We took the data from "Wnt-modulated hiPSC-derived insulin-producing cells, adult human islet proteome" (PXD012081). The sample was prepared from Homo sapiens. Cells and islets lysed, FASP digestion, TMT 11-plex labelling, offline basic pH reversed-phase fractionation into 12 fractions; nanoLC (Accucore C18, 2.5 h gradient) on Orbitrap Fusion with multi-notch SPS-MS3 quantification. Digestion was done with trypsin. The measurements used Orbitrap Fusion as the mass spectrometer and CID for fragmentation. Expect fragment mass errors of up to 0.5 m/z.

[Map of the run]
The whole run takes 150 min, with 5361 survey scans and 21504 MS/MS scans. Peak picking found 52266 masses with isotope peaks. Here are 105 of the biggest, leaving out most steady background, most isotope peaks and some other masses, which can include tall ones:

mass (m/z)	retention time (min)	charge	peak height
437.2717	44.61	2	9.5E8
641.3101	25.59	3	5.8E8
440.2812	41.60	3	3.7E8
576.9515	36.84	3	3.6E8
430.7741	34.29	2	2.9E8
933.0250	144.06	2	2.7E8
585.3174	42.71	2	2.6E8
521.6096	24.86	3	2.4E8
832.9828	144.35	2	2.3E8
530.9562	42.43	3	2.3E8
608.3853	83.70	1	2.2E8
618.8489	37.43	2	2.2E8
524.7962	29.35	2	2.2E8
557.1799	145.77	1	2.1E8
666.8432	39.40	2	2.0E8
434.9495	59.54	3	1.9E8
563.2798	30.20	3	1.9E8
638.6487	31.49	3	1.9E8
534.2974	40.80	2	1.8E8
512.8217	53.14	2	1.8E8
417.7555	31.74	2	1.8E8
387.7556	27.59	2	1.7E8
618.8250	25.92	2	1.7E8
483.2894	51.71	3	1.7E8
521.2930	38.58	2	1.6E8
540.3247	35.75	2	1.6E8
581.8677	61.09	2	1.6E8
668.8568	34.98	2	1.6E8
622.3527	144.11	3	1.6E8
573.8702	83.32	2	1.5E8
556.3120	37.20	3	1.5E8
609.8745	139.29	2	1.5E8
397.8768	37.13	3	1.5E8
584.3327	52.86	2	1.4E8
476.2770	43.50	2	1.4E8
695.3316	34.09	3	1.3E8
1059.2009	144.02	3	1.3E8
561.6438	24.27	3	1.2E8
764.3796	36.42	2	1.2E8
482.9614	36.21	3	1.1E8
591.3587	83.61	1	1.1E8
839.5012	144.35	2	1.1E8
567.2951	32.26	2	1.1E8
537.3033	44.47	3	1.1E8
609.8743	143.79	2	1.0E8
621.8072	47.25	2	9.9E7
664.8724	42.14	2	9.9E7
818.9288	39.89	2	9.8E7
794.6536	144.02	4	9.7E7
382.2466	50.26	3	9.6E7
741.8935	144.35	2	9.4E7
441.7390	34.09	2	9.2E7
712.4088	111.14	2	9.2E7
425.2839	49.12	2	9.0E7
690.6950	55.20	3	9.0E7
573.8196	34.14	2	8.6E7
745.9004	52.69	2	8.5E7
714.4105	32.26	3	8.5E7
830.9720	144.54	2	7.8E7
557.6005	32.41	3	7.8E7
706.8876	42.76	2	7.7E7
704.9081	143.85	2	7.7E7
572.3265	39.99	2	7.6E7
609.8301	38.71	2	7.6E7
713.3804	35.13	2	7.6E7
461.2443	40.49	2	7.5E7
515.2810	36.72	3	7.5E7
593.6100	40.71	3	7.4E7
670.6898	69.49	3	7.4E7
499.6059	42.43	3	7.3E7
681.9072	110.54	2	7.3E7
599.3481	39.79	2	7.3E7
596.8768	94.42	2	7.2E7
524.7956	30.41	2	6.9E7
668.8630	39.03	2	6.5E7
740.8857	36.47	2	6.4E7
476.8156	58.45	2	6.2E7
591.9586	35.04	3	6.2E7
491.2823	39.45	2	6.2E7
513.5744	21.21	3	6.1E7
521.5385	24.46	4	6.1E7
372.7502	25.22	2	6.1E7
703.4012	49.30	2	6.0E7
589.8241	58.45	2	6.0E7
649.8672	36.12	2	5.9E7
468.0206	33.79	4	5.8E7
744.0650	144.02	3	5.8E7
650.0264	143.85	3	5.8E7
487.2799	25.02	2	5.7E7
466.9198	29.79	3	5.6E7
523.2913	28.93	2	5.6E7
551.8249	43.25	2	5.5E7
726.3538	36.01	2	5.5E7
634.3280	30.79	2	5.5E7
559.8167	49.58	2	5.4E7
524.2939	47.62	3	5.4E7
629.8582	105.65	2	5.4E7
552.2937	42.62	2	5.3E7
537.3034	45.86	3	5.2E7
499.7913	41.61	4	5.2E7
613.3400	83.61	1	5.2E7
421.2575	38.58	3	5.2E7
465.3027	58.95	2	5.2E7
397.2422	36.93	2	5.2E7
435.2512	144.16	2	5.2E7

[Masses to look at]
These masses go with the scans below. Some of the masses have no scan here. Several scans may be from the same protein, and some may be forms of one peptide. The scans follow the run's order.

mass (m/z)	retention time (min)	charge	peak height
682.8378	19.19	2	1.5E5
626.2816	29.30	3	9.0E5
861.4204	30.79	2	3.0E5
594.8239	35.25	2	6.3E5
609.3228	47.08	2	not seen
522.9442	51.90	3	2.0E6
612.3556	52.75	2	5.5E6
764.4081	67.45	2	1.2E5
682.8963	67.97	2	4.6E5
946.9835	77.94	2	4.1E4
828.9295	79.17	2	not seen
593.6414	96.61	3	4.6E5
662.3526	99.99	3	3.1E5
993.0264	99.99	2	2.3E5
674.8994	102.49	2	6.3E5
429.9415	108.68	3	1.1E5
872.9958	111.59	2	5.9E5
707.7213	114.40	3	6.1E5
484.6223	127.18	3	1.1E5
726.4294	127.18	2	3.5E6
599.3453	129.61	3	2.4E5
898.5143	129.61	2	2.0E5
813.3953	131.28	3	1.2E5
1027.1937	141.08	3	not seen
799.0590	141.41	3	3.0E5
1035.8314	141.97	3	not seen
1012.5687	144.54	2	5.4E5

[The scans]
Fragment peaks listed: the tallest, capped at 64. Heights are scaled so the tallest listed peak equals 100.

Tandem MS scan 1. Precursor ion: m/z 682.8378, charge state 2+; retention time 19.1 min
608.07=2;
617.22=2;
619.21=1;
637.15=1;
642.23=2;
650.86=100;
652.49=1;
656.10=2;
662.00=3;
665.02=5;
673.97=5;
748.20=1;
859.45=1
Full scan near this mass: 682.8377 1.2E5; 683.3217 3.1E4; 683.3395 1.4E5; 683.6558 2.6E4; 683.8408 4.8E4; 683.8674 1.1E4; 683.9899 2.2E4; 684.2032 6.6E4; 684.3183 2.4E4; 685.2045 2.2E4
Peak annotations:
* 673.97 = precursor-H2O^2+
Proposed peptide: [TMT6plex]-M[Oxidation]ELEQANER, 90%

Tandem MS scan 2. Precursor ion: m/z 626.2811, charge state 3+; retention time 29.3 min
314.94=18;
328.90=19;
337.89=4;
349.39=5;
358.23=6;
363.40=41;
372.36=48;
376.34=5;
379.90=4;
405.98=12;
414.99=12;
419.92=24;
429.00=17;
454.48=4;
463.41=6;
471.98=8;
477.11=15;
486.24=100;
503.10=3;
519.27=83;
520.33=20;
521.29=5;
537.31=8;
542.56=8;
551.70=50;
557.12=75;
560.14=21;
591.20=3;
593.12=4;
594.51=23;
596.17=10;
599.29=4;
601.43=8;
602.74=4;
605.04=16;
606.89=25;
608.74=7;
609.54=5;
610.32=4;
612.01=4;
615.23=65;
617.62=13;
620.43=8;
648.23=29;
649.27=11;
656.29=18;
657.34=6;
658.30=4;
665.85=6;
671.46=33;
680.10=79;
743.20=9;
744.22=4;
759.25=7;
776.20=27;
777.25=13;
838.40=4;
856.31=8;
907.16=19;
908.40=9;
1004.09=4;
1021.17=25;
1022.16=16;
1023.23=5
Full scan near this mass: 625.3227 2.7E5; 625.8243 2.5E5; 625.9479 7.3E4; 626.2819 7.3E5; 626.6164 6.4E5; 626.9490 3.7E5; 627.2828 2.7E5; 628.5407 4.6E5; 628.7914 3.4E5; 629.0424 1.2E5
Peak annotations:
* 328.90 = b(3)^2+
* 372.36 = b(4)^2+
* 429.00 = b(5)^2+
* 519.27 = y(4) or b(2)
* 551.70 = b(7)^2+
* 615.23 = b(8)^2+
* 620.43 = precursor-H2O^3+
* 648.23 = y(5)
* 649.27 = y(5) isotope
* 656.29 = b(3)
* 657.34 = b(3) isotope
* 680.10 = y(11)^2+ or b(9)^2+
* 743.20 = b(4)
* 776.20 = y(6)
* 777.25 = y(6) isotope
* 838.40 = b(5)-H2O
* 856.31 = b(5)
* 907.16 = y(7)
Proposed peptide: [TMT6plex]-C[Carbamidomethyl]EHSINMQEPSC[Carbamidomethyl]R, 99%

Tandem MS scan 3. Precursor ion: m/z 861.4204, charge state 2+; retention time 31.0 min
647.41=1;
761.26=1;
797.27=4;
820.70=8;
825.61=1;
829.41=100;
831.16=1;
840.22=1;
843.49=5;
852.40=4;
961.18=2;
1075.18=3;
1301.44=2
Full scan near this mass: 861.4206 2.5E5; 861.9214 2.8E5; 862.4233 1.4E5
Peak annotations:
* 852.40 = precursor-H2O^2+
Proposed peptide: [TMT6plex]-SSENNSLNPEVM[Oxidation]R, 90%

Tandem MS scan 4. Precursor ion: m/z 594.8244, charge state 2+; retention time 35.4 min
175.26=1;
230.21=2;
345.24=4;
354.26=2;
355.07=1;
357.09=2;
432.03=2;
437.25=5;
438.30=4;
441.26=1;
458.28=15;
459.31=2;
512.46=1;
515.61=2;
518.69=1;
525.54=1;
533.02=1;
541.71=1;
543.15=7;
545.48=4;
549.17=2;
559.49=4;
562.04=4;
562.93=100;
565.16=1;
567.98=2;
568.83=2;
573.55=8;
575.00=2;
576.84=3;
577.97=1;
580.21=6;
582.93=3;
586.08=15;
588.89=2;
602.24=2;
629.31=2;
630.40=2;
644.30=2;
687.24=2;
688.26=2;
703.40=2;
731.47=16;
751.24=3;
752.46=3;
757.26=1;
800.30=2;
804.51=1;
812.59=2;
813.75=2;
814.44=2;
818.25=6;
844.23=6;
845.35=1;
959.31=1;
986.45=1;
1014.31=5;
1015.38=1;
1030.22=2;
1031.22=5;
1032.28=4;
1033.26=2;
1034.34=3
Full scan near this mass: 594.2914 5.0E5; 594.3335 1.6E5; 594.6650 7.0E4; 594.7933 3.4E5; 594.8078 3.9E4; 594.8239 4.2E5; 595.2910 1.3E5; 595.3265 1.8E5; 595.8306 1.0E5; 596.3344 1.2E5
Peak annotations:
* 345.24 = b(1)
* 432.03 = b(2)
* 458.28 = y(4)
* 459.31 = y(4) isotope
* 545.48 = b(3)
* 586.08 = precursor-H2O^2+
* 602.24 = b(4)
* 644.30 = y(6)
* 731.47 = b(5)
* 800.30 = b(6)-H2O
* 818.25 = b(6)
* 1014.31 = b(8)
* 1015.38 = b(8) isotope
Proposed peptide: [TMT6plex]-DSLGESPVR, 99%

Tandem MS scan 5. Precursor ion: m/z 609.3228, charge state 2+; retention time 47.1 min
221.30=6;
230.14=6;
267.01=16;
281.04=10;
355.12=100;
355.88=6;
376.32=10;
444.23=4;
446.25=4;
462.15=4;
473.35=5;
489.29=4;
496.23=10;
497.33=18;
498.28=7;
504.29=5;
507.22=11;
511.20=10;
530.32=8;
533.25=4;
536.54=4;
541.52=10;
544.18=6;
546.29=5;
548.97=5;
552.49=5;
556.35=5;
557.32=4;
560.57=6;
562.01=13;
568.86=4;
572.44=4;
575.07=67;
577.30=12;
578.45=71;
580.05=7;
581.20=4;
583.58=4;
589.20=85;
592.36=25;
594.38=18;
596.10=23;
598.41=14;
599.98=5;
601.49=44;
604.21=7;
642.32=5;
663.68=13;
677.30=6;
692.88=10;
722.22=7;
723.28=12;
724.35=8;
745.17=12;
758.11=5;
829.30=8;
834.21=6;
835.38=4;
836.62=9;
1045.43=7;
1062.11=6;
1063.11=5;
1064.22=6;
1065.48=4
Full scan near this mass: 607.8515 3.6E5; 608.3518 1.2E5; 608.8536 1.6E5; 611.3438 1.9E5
Peak annotations: none made
Proposed peptide: none found

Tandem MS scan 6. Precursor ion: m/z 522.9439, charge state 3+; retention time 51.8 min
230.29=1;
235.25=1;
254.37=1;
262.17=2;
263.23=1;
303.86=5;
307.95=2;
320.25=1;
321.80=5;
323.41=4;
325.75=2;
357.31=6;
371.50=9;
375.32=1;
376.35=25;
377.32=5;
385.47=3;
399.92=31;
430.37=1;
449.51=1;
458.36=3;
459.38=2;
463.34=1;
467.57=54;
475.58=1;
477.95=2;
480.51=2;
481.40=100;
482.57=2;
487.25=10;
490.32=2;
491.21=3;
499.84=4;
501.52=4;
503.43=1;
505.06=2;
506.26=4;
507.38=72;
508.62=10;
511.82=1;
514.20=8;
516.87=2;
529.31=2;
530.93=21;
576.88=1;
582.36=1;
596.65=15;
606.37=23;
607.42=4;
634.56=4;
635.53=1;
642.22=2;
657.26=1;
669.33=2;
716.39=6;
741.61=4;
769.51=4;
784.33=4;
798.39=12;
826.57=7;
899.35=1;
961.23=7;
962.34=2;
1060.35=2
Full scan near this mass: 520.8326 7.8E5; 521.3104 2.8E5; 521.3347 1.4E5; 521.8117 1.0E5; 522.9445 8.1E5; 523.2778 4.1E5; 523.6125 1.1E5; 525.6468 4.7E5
Peak annotations:
* 303.86 = y(3)^2+
* 321.80 = b(3)^2+
* 371.50 = b(4)^2+
* 376.35 = y(1)
* 377.32 = y(1) isotope
* 385.47 = y(4)^2+
* 399.92 = b(5)^2+
* 481.40 = b(6)^2+
* 507.38 = y(2)
* 530.93 = b(7)^2+
* 596.65 = b(8)^2+
* 606.37 = y(3)
* 607.42 = y(3) isotope
* 642.22 = b(3)
* 769.51 = y(4)
* 798.39 = b(5)
* 826.57 = y(5)
Proposed peptide: [TMT6plex]-HDC[Carbamidomethyl]VGYVMK[TMT6plex], 99%

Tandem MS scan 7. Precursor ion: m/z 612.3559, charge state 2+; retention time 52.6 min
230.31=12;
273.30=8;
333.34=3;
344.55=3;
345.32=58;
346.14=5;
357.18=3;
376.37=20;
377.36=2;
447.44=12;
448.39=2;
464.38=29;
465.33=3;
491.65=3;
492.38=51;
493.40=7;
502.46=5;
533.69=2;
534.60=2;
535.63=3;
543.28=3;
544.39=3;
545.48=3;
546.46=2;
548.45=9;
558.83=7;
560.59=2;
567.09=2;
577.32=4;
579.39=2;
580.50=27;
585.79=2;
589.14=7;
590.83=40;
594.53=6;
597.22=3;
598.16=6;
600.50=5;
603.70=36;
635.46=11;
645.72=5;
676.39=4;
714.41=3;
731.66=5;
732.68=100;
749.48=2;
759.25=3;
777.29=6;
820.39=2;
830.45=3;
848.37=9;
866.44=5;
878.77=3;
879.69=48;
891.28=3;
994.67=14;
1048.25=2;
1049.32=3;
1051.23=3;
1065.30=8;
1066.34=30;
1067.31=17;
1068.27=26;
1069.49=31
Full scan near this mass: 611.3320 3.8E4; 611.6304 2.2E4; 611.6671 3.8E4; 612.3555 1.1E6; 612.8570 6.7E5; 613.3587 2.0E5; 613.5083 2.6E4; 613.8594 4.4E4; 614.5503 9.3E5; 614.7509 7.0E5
Peak annotations:
* 345.32 = b(1)
* 376.37 = y(1)
* 377.36 = y(1) isotope
* 447.44 = y(2)
* 448.39 = y(2) isotope
* 464.38 = a(2)
* 492.38 = b(2)
* 493.40 = b(2) isotope
* 548.45 = y(3)
* 603.70 = precursor-H2O^2+
* 635.46 = y(4)
* 676.39 = b(4)
* 732.68 = y(5)
* 749.48 = a(5)
* 830.45 = b(6)-H2O
* 879.69 = y(6)
Proposed peptide: [TMT6plex]-DFPSTAK[TMT6plex], 99%

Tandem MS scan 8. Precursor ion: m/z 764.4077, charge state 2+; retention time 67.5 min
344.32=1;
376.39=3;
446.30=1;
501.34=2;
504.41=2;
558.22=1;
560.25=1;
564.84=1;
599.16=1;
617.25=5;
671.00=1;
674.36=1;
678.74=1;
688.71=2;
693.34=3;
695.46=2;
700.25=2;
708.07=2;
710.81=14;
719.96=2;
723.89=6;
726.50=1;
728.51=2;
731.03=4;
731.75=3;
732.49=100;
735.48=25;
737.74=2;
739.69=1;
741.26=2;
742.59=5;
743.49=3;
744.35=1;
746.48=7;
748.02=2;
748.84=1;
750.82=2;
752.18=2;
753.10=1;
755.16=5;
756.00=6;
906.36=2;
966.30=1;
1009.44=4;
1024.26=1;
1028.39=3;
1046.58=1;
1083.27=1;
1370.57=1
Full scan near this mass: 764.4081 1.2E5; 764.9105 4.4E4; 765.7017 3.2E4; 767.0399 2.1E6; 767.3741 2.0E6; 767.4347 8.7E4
Peak annotations:
* 376.39 = y(1)
* 617.25 = y(3)
Proposed peptide: [TMT6plex]-NMM[Oxidation]GTMIQK[TMT6plex], 45% or [TMT6plex]-NM[Oxidation]MGTMIQK[TMT6plex], 35% or [TMT6plex]-NMMGTM[Oxidation]IQK[TMT6plex], 5%

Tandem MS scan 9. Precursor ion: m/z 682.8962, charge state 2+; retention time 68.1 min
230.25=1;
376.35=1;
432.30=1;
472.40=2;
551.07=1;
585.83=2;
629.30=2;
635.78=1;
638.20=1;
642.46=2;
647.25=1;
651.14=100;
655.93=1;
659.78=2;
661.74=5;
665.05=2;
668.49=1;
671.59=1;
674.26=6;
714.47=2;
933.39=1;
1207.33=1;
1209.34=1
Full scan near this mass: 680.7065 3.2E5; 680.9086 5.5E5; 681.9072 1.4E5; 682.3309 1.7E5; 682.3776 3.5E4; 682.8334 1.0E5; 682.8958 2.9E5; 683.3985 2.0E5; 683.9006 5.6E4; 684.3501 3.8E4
Peak annotations:
* 376.35 = y(1)
* 472.40 = b(2)
* 714.47 = b(4)
Proposed peptide: [TMT6plex]-LEIEQM[Oxidation]K[TMT6plex], 85% or none of these, 15%

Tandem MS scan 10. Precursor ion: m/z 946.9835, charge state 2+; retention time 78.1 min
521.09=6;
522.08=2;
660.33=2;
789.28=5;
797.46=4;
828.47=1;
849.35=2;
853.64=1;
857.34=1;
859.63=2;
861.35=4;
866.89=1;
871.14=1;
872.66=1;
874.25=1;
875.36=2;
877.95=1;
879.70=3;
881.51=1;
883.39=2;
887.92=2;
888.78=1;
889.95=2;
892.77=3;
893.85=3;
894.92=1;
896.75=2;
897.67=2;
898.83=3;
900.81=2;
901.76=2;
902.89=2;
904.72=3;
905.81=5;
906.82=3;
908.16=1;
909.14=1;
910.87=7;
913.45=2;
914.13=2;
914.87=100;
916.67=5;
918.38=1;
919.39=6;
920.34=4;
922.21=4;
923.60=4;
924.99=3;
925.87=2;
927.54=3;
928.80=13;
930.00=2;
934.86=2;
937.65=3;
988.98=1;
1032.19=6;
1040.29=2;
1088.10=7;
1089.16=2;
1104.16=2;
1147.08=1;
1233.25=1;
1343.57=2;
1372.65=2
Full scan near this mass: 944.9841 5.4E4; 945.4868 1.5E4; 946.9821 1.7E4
Peak annotations:
* 789.28 = y(7)
* 861.35 = b(5)
Proposed peptide: [TMT6plex]-QQM[Oxidation]LDQDELLASTR, 90%

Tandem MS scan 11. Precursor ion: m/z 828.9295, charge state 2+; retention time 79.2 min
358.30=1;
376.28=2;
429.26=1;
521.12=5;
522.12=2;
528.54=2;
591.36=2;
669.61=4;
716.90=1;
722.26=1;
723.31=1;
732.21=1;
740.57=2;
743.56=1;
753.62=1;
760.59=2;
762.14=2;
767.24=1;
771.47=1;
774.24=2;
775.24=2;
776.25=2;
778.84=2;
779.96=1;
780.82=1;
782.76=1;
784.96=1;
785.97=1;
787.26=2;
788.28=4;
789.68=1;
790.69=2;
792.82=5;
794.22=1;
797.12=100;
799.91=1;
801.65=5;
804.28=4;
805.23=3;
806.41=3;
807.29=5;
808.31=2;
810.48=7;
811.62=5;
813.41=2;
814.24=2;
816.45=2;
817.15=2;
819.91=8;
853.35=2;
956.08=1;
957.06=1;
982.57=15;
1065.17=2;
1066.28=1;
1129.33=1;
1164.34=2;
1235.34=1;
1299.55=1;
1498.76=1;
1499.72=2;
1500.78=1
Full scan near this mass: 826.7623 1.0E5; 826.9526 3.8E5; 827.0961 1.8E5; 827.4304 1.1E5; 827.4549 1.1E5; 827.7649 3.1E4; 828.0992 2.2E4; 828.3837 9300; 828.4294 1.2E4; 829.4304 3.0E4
Peak annotations:
* 376.28 = y(1)
* 528.54 = b(3)
* 804.28 = b(5)
* 805.23 = b(5) isotope
* 819.91 = precursor-H2O^2+
* 982.57 = y(6)
Proposed peptide: [TMT6plex]-QAVM[Oxidation]EMMSQK[TMT6plex], 85% or none of these, 15%

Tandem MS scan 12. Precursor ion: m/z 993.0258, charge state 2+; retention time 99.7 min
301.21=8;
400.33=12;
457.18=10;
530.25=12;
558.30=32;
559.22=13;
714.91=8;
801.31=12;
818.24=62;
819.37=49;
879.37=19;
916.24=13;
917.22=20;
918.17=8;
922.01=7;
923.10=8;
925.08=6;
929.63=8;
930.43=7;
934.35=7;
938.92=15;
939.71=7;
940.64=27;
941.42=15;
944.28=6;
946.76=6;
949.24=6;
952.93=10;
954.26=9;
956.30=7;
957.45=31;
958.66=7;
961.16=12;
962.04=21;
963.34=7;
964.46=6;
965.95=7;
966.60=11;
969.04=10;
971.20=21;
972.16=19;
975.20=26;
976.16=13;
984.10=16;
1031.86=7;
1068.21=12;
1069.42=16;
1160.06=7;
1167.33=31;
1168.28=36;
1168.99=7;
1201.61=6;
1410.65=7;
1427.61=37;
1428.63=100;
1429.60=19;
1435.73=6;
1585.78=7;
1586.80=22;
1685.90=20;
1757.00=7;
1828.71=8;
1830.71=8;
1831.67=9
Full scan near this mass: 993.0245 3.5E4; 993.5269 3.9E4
Peak annotations:
* 301.21 = b(1)
* 400.33 = b(2)
* 457.18 = b(3)
* 530.25 = a(4)
* 558.30 = b(4)
* 559.22 = b(4) isotope
* 801.31 = y(8)-NH3
* 818.24 = y(8)
* 917.22 = y(9)
* 918.17 = y(9) isotope
* 940.64 = b(10)
* 984.10 = precursor-H2O^2+
* 1068.21 = b(12)
* 1167.33 = b(13)
* 1410.65 = y(17)-NH3
* 1427.61 = y(17)
* 1585.78 = y(19)
Proposed peptide: [TMT6plex]-AVGTPGGGGGGAVPGISAMSR, 90%

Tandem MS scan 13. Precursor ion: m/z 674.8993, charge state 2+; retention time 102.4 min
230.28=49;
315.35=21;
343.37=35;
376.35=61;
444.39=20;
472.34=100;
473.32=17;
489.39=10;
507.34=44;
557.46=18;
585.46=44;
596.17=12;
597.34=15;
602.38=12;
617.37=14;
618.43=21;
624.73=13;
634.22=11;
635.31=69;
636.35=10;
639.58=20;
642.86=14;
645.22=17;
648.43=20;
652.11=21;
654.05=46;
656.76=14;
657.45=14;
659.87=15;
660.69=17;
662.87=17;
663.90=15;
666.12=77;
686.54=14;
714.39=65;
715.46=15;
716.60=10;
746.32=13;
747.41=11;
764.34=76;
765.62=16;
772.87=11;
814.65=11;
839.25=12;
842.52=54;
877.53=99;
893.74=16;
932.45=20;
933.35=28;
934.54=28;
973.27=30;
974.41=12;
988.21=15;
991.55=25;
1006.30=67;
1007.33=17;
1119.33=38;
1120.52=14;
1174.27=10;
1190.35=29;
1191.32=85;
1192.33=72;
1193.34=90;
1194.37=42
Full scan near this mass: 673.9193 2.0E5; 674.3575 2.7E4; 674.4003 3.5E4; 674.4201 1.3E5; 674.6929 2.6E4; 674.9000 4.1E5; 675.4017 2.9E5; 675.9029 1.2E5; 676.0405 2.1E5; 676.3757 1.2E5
Against scan 9, this peptide measures about 15.99 Da lighter. Recurring here: scan 9's b(2), b(4) and y(1).
Peak annotations:
* 315.35 = a(1)
* 343.37 = b(1)
* 376.35 = y(1)
* 444.39 = a(2)
* 472.34 = b(2)
* 473.32 = b(2) isotope
* 489.39 = y(2)-H2O
* 507.34 = y(2)
* 557.46 = a(3)
* 585.46 = b(3)
* 617.37 = y(3)-H2O
* 618.43 = y(3)-NH3
* 635.31 = y(3)
* 636.35 = y(3) isotope
* 666.12 = precursor-H2O^2+
* 714.39 = b(4)
* 715.46 = b(4) isotope
* 764.34 = y(4)
* 842.52 = b(5)
* 877.53 = y(5)
* 1006.30 = y(6)
* 1007.33 = y(6) isotope
Proposed peptide: [TMT6plex]-LEIEQMK[TMT6plex], 99%

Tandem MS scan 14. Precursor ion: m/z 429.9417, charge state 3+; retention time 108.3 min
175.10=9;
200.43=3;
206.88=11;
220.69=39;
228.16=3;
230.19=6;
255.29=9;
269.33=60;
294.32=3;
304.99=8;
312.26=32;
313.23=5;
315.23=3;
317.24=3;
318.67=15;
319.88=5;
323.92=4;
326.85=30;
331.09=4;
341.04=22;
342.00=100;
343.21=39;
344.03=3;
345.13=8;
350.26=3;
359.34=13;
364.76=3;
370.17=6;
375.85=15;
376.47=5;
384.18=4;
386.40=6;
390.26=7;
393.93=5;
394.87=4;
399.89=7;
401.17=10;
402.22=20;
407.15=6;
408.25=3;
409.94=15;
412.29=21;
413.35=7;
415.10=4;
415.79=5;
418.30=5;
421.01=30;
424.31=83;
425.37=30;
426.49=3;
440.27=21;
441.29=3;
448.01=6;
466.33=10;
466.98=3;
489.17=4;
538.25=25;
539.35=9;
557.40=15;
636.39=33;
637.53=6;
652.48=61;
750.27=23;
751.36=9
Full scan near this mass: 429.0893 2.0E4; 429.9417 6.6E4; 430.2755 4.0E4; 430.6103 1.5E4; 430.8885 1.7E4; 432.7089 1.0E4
Peak annotations:
* 175.10 = y(1)
* 269.33 = b(3)^2+ or y(4)^2+
* 312.26 = y(2)
* 315.23 = a(1)
* 318.67 = b(4)^2+
* 326.85 = y(5)^2+
* 375.85 = b(5)^2+
* 412.29 = a(2)
* 440.27 = b(2)
* 441.29 = b(2) isotope
* 538.25 = y(4)
* 539.35 = y(4) isotope
* 557.40 = b(8)^2+
* 636.39 = b(4)
* 637.53 = b(4) isotope
* 652.48 = y(5)
* 750.27 = b(5)
Proposed peptide: [TMT6plex]-LPPVNLIHR, 99%

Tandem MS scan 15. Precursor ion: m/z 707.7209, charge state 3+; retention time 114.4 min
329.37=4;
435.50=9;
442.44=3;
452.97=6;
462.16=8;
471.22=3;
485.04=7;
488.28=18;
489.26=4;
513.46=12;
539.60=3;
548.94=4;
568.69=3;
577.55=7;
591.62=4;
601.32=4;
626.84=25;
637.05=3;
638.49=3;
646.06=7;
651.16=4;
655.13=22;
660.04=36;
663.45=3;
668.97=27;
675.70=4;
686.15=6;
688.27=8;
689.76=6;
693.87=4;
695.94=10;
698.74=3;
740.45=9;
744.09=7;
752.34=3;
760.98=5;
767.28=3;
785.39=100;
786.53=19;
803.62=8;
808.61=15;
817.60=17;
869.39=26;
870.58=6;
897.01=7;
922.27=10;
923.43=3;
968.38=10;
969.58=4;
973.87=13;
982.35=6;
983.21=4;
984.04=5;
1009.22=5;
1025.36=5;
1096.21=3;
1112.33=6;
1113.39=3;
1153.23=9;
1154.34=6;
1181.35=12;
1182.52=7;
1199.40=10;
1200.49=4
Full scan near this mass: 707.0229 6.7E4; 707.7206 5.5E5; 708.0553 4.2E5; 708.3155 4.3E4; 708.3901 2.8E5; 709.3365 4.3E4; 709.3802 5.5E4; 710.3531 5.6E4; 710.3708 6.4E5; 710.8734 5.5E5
Peak annotations:
* 488.28 = y(4)
* 489.26 = y(4) isotope
* 513.46 = b(3) or b(8)^2+
* 601.32 = y(5)
* 626.84 = y(12)^2+
* 660.04 = b(11)-H2O^2+
* 668.97 = b(11)^2+
* 688.27 = y(6)
* 740.45 = b(5)
* 760.98 = b(13)^2+
* 767.28 = y(7)-H2O
* 785.39 = y(7)
* 786.53 = y(7) isotope
* 808.61 = b(14)-H2O^2+
* 817.60 = b(14)^2+
* 869.39 = b(6)
* 870.58 = b(6) isotope
* 897.01 = y(17)^2+
* 922.27 = y(8)
* 923.43 = y(8) isotope
* 968.38 = b(7)
* 973.87 = b(17)^2+
* 1153.23 = y(11)
* 1154.34 = y(11) isotope
* 1199.40 = b(10)
* 1200.49 = b(10) isotope
Proposed peptide: [TMT6plex]-VIAINEVGSSHPSLPSER, 99%

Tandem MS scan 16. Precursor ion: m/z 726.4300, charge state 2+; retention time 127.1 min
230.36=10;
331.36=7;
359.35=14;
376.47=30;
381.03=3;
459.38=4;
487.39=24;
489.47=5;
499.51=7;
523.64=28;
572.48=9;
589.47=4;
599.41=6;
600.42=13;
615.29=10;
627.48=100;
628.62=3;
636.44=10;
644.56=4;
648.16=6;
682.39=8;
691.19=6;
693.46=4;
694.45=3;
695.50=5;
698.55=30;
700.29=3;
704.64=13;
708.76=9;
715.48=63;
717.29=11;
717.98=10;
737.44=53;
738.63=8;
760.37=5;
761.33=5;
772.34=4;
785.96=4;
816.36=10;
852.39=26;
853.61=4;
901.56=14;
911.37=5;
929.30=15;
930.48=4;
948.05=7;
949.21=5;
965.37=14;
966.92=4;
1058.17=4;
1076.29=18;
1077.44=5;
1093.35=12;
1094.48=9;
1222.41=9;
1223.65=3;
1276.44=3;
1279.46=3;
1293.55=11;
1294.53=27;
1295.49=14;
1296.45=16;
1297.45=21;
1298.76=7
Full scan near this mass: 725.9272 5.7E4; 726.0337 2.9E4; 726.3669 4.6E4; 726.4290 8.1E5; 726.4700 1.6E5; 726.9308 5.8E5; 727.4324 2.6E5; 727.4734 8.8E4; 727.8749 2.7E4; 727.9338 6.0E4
Peak annotations:
* 331.36 = a(1)
* 359.35 = b(1)
* 376.47 = y(1)
* 459.38 = a(2)
* 487.39 = b(2)
* 572.48 = a(3)
* 600.42 = b(3)
* 636.44 = y(3)
* 715.48 = b(4)
* 717.29 = precursor-H2O^2+
* 737.44 = y(4)
* 738.63 = y(4) isotope
* 816.36 = b(5)
* 852.39 = y(5)
* 901.56 = a(6)
* 911.37 = b(6)-H2O
* 929.30 = b(6)
* 930.48 = b(6) isotope
* 965.37 = y(6)
Proposed peptide: [TMT6plex]-EQIDTLFK[TMT6plex], 99%

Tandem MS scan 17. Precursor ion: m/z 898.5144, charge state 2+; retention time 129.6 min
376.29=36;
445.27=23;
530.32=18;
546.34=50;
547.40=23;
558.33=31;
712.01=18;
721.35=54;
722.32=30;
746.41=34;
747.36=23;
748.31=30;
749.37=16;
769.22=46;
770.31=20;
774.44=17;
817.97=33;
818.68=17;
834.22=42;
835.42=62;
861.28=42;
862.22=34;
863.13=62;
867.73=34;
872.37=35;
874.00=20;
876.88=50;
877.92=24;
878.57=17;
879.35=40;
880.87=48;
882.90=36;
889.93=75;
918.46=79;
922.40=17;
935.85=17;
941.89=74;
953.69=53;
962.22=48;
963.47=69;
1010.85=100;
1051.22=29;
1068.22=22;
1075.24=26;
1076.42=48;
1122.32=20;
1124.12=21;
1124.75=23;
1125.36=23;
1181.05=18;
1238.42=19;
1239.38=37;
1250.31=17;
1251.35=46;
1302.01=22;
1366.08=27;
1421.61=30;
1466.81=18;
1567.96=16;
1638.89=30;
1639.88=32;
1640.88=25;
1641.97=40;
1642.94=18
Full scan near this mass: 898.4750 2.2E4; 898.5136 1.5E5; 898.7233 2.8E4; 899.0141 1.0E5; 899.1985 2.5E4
Peak annotations:
* 376.29 = y(1)
* 445.27 = b(2)
* 530.32 = a(3)
* 546.34 = y(3)
* 547.40 = y(3) isotope
* 558.33 = b(3)
* 721.35 = b(4)
* 722.32 = b(4) isotope
* 746.41 = y(5)
Proposed peptide: [TMT6plex]-TNLYISEAEGLK[TMT6plex], 99%

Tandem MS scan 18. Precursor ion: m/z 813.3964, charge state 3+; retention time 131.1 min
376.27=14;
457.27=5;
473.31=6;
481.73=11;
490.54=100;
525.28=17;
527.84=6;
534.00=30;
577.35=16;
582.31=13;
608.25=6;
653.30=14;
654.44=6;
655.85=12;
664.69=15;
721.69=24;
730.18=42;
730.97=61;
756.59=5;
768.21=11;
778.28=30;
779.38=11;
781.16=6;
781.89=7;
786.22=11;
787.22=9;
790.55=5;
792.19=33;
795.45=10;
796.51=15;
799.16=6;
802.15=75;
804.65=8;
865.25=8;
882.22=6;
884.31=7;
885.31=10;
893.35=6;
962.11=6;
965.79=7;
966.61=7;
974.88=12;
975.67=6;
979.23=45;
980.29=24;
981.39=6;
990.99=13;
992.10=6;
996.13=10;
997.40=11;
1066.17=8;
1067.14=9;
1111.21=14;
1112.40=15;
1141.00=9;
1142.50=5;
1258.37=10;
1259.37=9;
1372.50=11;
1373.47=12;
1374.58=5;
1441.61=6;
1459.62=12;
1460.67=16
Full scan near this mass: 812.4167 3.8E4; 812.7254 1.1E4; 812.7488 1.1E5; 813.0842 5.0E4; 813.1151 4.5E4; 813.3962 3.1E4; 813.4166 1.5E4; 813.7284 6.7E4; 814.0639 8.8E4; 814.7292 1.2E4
Peak annotations:
* 376.27 = y(1)
* 473.31 = y(2)-NH3
* 490.54 = y(2) or y(6)^2+
* 534.00 = y(7)^2+
* 608.25 = b(3)
* 653.30 = y(3)
* 654.44 = y(3) isotope
* 664.69 = y(9)^2+
* 730.18 = b(11)^2+
* 768.21 = y(4)
* 778.28 = b(5)
* 779.38 = b(5) isotope
* 882.22 = y(5)
* 884.31 = b(14)-H2O^2+
* 893.35 = b(14)^2+
* 965.79 = b(15)-H2O^2+
* 974.88 = b(15)^2+
* 979.23 = y(6)
* 980.29 = y(6) isotope
* 997.40 = y(15)^2+
* 1111.21 = b(8)
* 1258.37 = b(9)
* 1259.37 = b(9) isotope
* 1372.50 = b(10)
* 1373.47 = b(10) isotope
* 1441.61 = b(11)-H2O
* 1459.62 = b(11)
Proposed peptide: [TMT6plex]-QSYGLSMDFNSPNDYNK[TMT6plex], 99%

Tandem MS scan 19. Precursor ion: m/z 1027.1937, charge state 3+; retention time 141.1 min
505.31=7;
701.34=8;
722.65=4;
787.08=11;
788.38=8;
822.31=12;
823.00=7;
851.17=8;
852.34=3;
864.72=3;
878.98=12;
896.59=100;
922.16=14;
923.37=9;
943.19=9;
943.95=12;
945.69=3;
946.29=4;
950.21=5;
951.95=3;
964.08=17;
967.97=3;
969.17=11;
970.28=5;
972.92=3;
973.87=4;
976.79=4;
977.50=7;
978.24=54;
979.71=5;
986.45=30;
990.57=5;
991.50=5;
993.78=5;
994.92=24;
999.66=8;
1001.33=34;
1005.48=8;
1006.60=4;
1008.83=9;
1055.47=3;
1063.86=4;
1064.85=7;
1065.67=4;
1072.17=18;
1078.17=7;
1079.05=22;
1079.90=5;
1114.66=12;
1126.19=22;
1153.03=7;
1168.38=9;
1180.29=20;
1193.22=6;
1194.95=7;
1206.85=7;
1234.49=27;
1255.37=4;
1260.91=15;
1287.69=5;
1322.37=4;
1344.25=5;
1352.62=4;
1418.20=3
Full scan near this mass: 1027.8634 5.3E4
Peak annotations:
* 505.31 = y(2)
* 787.08 = b(9)^2+
* 822.31 = b(10)^2+
* 878.98 = b(11)^2+
* 943.95 = b(12)^2+
* 1001.33 = b(13)^2+
* 1079.05 = b(15)^2+
* 1114.66 = b(16)^2+
Proposed peptide: [TMT6plex]-IK[TMT6plex]EDLEEQEALEDGVAC[Carbamidomethyl]ADEK[TMT6plex] selected as M+1, 95%

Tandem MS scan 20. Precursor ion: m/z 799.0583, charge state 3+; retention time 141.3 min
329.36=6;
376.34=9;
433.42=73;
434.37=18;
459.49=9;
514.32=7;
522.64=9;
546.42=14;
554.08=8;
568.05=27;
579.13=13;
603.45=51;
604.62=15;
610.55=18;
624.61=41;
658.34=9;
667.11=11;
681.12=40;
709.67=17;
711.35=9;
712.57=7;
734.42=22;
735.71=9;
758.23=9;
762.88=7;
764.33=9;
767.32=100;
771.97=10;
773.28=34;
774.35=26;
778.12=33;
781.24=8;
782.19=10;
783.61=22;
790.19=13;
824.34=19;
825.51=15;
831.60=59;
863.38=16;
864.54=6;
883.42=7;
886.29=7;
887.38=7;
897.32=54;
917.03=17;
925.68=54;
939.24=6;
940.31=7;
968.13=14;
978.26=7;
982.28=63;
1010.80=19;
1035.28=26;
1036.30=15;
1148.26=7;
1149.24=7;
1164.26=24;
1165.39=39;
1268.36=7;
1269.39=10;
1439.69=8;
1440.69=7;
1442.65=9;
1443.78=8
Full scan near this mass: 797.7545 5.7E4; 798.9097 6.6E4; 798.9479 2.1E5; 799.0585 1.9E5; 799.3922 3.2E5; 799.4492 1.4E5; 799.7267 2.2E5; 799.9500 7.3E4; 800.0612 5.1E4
Peak annotations:
* 376.34 = y(1)
* 433.42 = y(2)
* 434.37 = y(2) isotope
* 459.49 = b(5)^2+
* 514.32 = b(2)
* 546.42 = y(3)
* 568.05 = b(7)^2+
* 603.45 = y(4)
* 604.62 = y(4) isotope
* 624.61 = b(8)^2+
* 681.12 = b(9)^2+
* 709.67 = b(10)^2+
* 711.35 = y(11)^2+
* 734.42 = y(5)
* 758.23 = b(11)-NH3^2+ or b(11)-H2O^2+
* 767.32 = b(11)^2+
* 831.60 = b(12)^2+
* 863.38 = y(6)
* 864.54 = y(6) isotope
* 897.32 = b(13)^2+
* 925.68 = b(14)^2+
* 978.26 = y(7)
* 982.28 = b(15)^2+
* 1010.80 = b(16)^2+
* 1035.28 = y(8)
* 1036.30 = y(8) isotope
Proposed peptide: [TMT6plex]-FHC[Carbamidomethyl]QN[Deamidated]GC[Carbamidomethyl]ILGDEMGLGK[TMT6plex], 95%

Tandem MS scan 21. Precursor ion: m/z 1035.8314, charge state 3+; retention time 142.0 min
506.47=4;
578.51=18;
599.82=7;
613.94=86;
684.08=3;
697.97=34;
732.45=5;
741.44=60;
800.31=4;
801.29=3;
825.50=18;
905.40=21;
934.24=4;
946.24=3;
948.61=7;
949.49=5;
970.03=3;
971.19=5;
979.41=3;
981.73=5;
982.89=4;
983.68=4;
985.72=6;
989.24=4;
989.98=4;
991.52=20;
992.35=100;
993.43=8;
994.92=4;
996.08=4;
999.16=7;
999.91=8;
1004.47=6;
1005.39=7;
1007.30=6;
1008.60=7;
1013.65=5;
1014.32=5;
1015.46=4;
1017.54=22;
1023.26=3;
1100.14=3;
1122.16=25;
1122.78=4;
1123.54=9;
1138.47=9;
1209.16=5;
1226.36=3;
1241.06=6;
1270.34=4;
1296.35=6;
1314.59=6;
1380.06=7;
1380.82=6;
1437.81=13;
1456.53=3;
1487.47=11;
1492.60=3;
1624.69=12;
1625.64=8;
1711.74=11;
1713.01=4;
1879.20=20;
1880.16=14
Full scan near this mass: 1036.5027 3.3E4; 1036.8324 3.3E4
Peak annotations:
* 506.47 = b(8)^2+
* 578.51 = b(10)^2+
* 613.94 = b(11)^2+
* 697.97 = b(13)^2+
* 732.45 = b(14)-H2O^2+
* 741.44 = b(14)^2+
* 825.50 = b(16)^2+
* 905.40 = b(17)^2+
* 992.35 = b(19)^2+
* 1241.06 = b(24)^2+
* 1314.59 = b(25)^2+
* 1437.81 = b(27)^2+
* 1456.53 = y(13)
* 1487.47 = b(28)^2+
* 1624.69 = y(15)
* 1625.64 = y(15) isotope
* 1711.74 = y(16)
Proposed peptide: [TMT6plex]-RLLSPAGSSGAPASPAC[Carbamidomethyl]SSPPSSEFMDVN, 99%

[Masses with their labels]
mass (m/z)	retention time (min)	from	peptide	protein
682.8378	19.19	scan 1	[TMT6plex]-M[Oxidation]ELEQANER	CDYL
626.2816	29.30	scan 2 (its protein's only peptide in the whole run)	[TMT6plex]-C[Carbamidomethyl]EHSINMQEPSC[Carbamidomethyl]R	TMEFF2 (rests on one peptide)
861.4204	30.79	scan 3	[TMT6plex]-SSENNSLNPEVM[Oxidation]R	CDYL
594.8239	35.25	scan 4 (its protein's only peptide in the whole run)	[TMT6plex]-DSLGESPVR	MYO9A (rests on one peptide)
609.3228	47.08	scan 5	unknown	-
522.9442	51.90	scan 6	[TMT6plex]-HDC[Carbamidomethyl]VGYVMK[TMT6plex]	USP11
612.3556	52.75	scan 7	[TMT6plex]-DFPSTAK[TMT6plex]	DPPA4
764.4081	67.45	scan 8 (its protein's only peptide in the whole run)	[TMT6plex]-NMM[Oxidation]GTMIQK[TMT6plex] (site uncertain)	NFKB2 (rests on one peptide)
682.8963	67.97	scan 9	[TMT6plex]-LEIEQM[Oxidation]K[TMT6plex]	COL5A1
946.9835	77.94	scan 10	[TMT6plex]-QQM[Oxidation]LDQDELLASTR	KIF5C
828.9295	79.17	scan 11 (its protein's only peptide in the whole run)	[TMT6plex]-QAVM[Oxidation]EMMSQK[TMT6plex]	PFDN5 (rests on one peptide)
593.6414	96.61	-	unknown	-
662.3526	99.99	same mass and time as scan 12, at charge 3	[TMT6plex]-AVGTPGGGGGGAVPGISAMSR	PRRC2A
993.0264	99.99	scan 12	[TMT6plex]-AVGTPGGGGGGAVPGISAMSR	PRRC2A
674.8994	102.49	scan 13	[TMT6plex]-LEIEQMK[TMT6plex]	COL5A1
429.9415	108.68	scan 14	[TMT6plex]-LPPVNLIHR	DPPA4
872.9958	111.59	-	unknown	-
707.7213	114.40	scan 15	[TMT6plex]-VIAINEVGSSHPSLPSER	NFASC
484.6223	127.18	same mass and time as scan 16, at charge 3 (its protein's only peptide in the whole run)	[TMT6plex]-EQIDTLFK[TMT6plex]	CEBPZ (rests on one peptide)
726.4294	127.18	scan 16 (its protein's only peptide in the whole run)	[TMT6plex]-EQIDTLFK[TMT6plex]	CEBPZ (rests on one peptide)
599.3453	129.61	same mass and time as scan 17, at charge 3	[TMT6plex]-TNLYISEAEGLK[TMT6plex]	SORL1
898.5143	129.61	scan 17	[TMT6plex]-TNLYISEAEGLK[TMT6plex]	SORL1
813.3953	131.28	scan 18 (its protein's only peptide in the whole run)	[TMT6plex]-QSYGLSMDFNSPNDYNK[TMT6plex]	ARID2 (rests on one peptide)
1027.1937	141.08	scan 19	[TMT6plex]-IK[TMT6plex]EDLEEQEALEDGVAC[Carbamidomethyl]ADEK[TMT6plex] selected as M+1	UTP20
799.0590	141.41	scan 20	[TMT6plex]-FHC[Carbamidomethyl]QN[Deamidated]GC[Carbamidomethyl]ILGDEMGLGK[TMT6plex]	CHD1L
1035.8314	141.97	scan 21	[TMT6plex]-RLLSPAGSSGAPASPAC[Carbamidomethyl]SSPPSSEFMDVN	USP11
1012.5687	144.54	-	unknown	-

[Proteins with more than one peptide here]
- Scans 1 and 3: 2 peptides of Chromodomain Y-like protein (CDYL, Q9Y232). These scans cover residues 361-373 and 561-569 of its 598 residues.
- Scans 6 and 21: 2 peptides of Ubiquitin carboxyl-terminal hydrolase 11 (USP11, P51784). These scans cover residues 767-775 and 935-963 of its 963 residues.
- Scans 7 and 14: 2 peptides of Developmental pluripotency-associated protein 4 (DPPA4, Q7L190). These scans cover residues 88-96 and 131-137 of its 304 residues.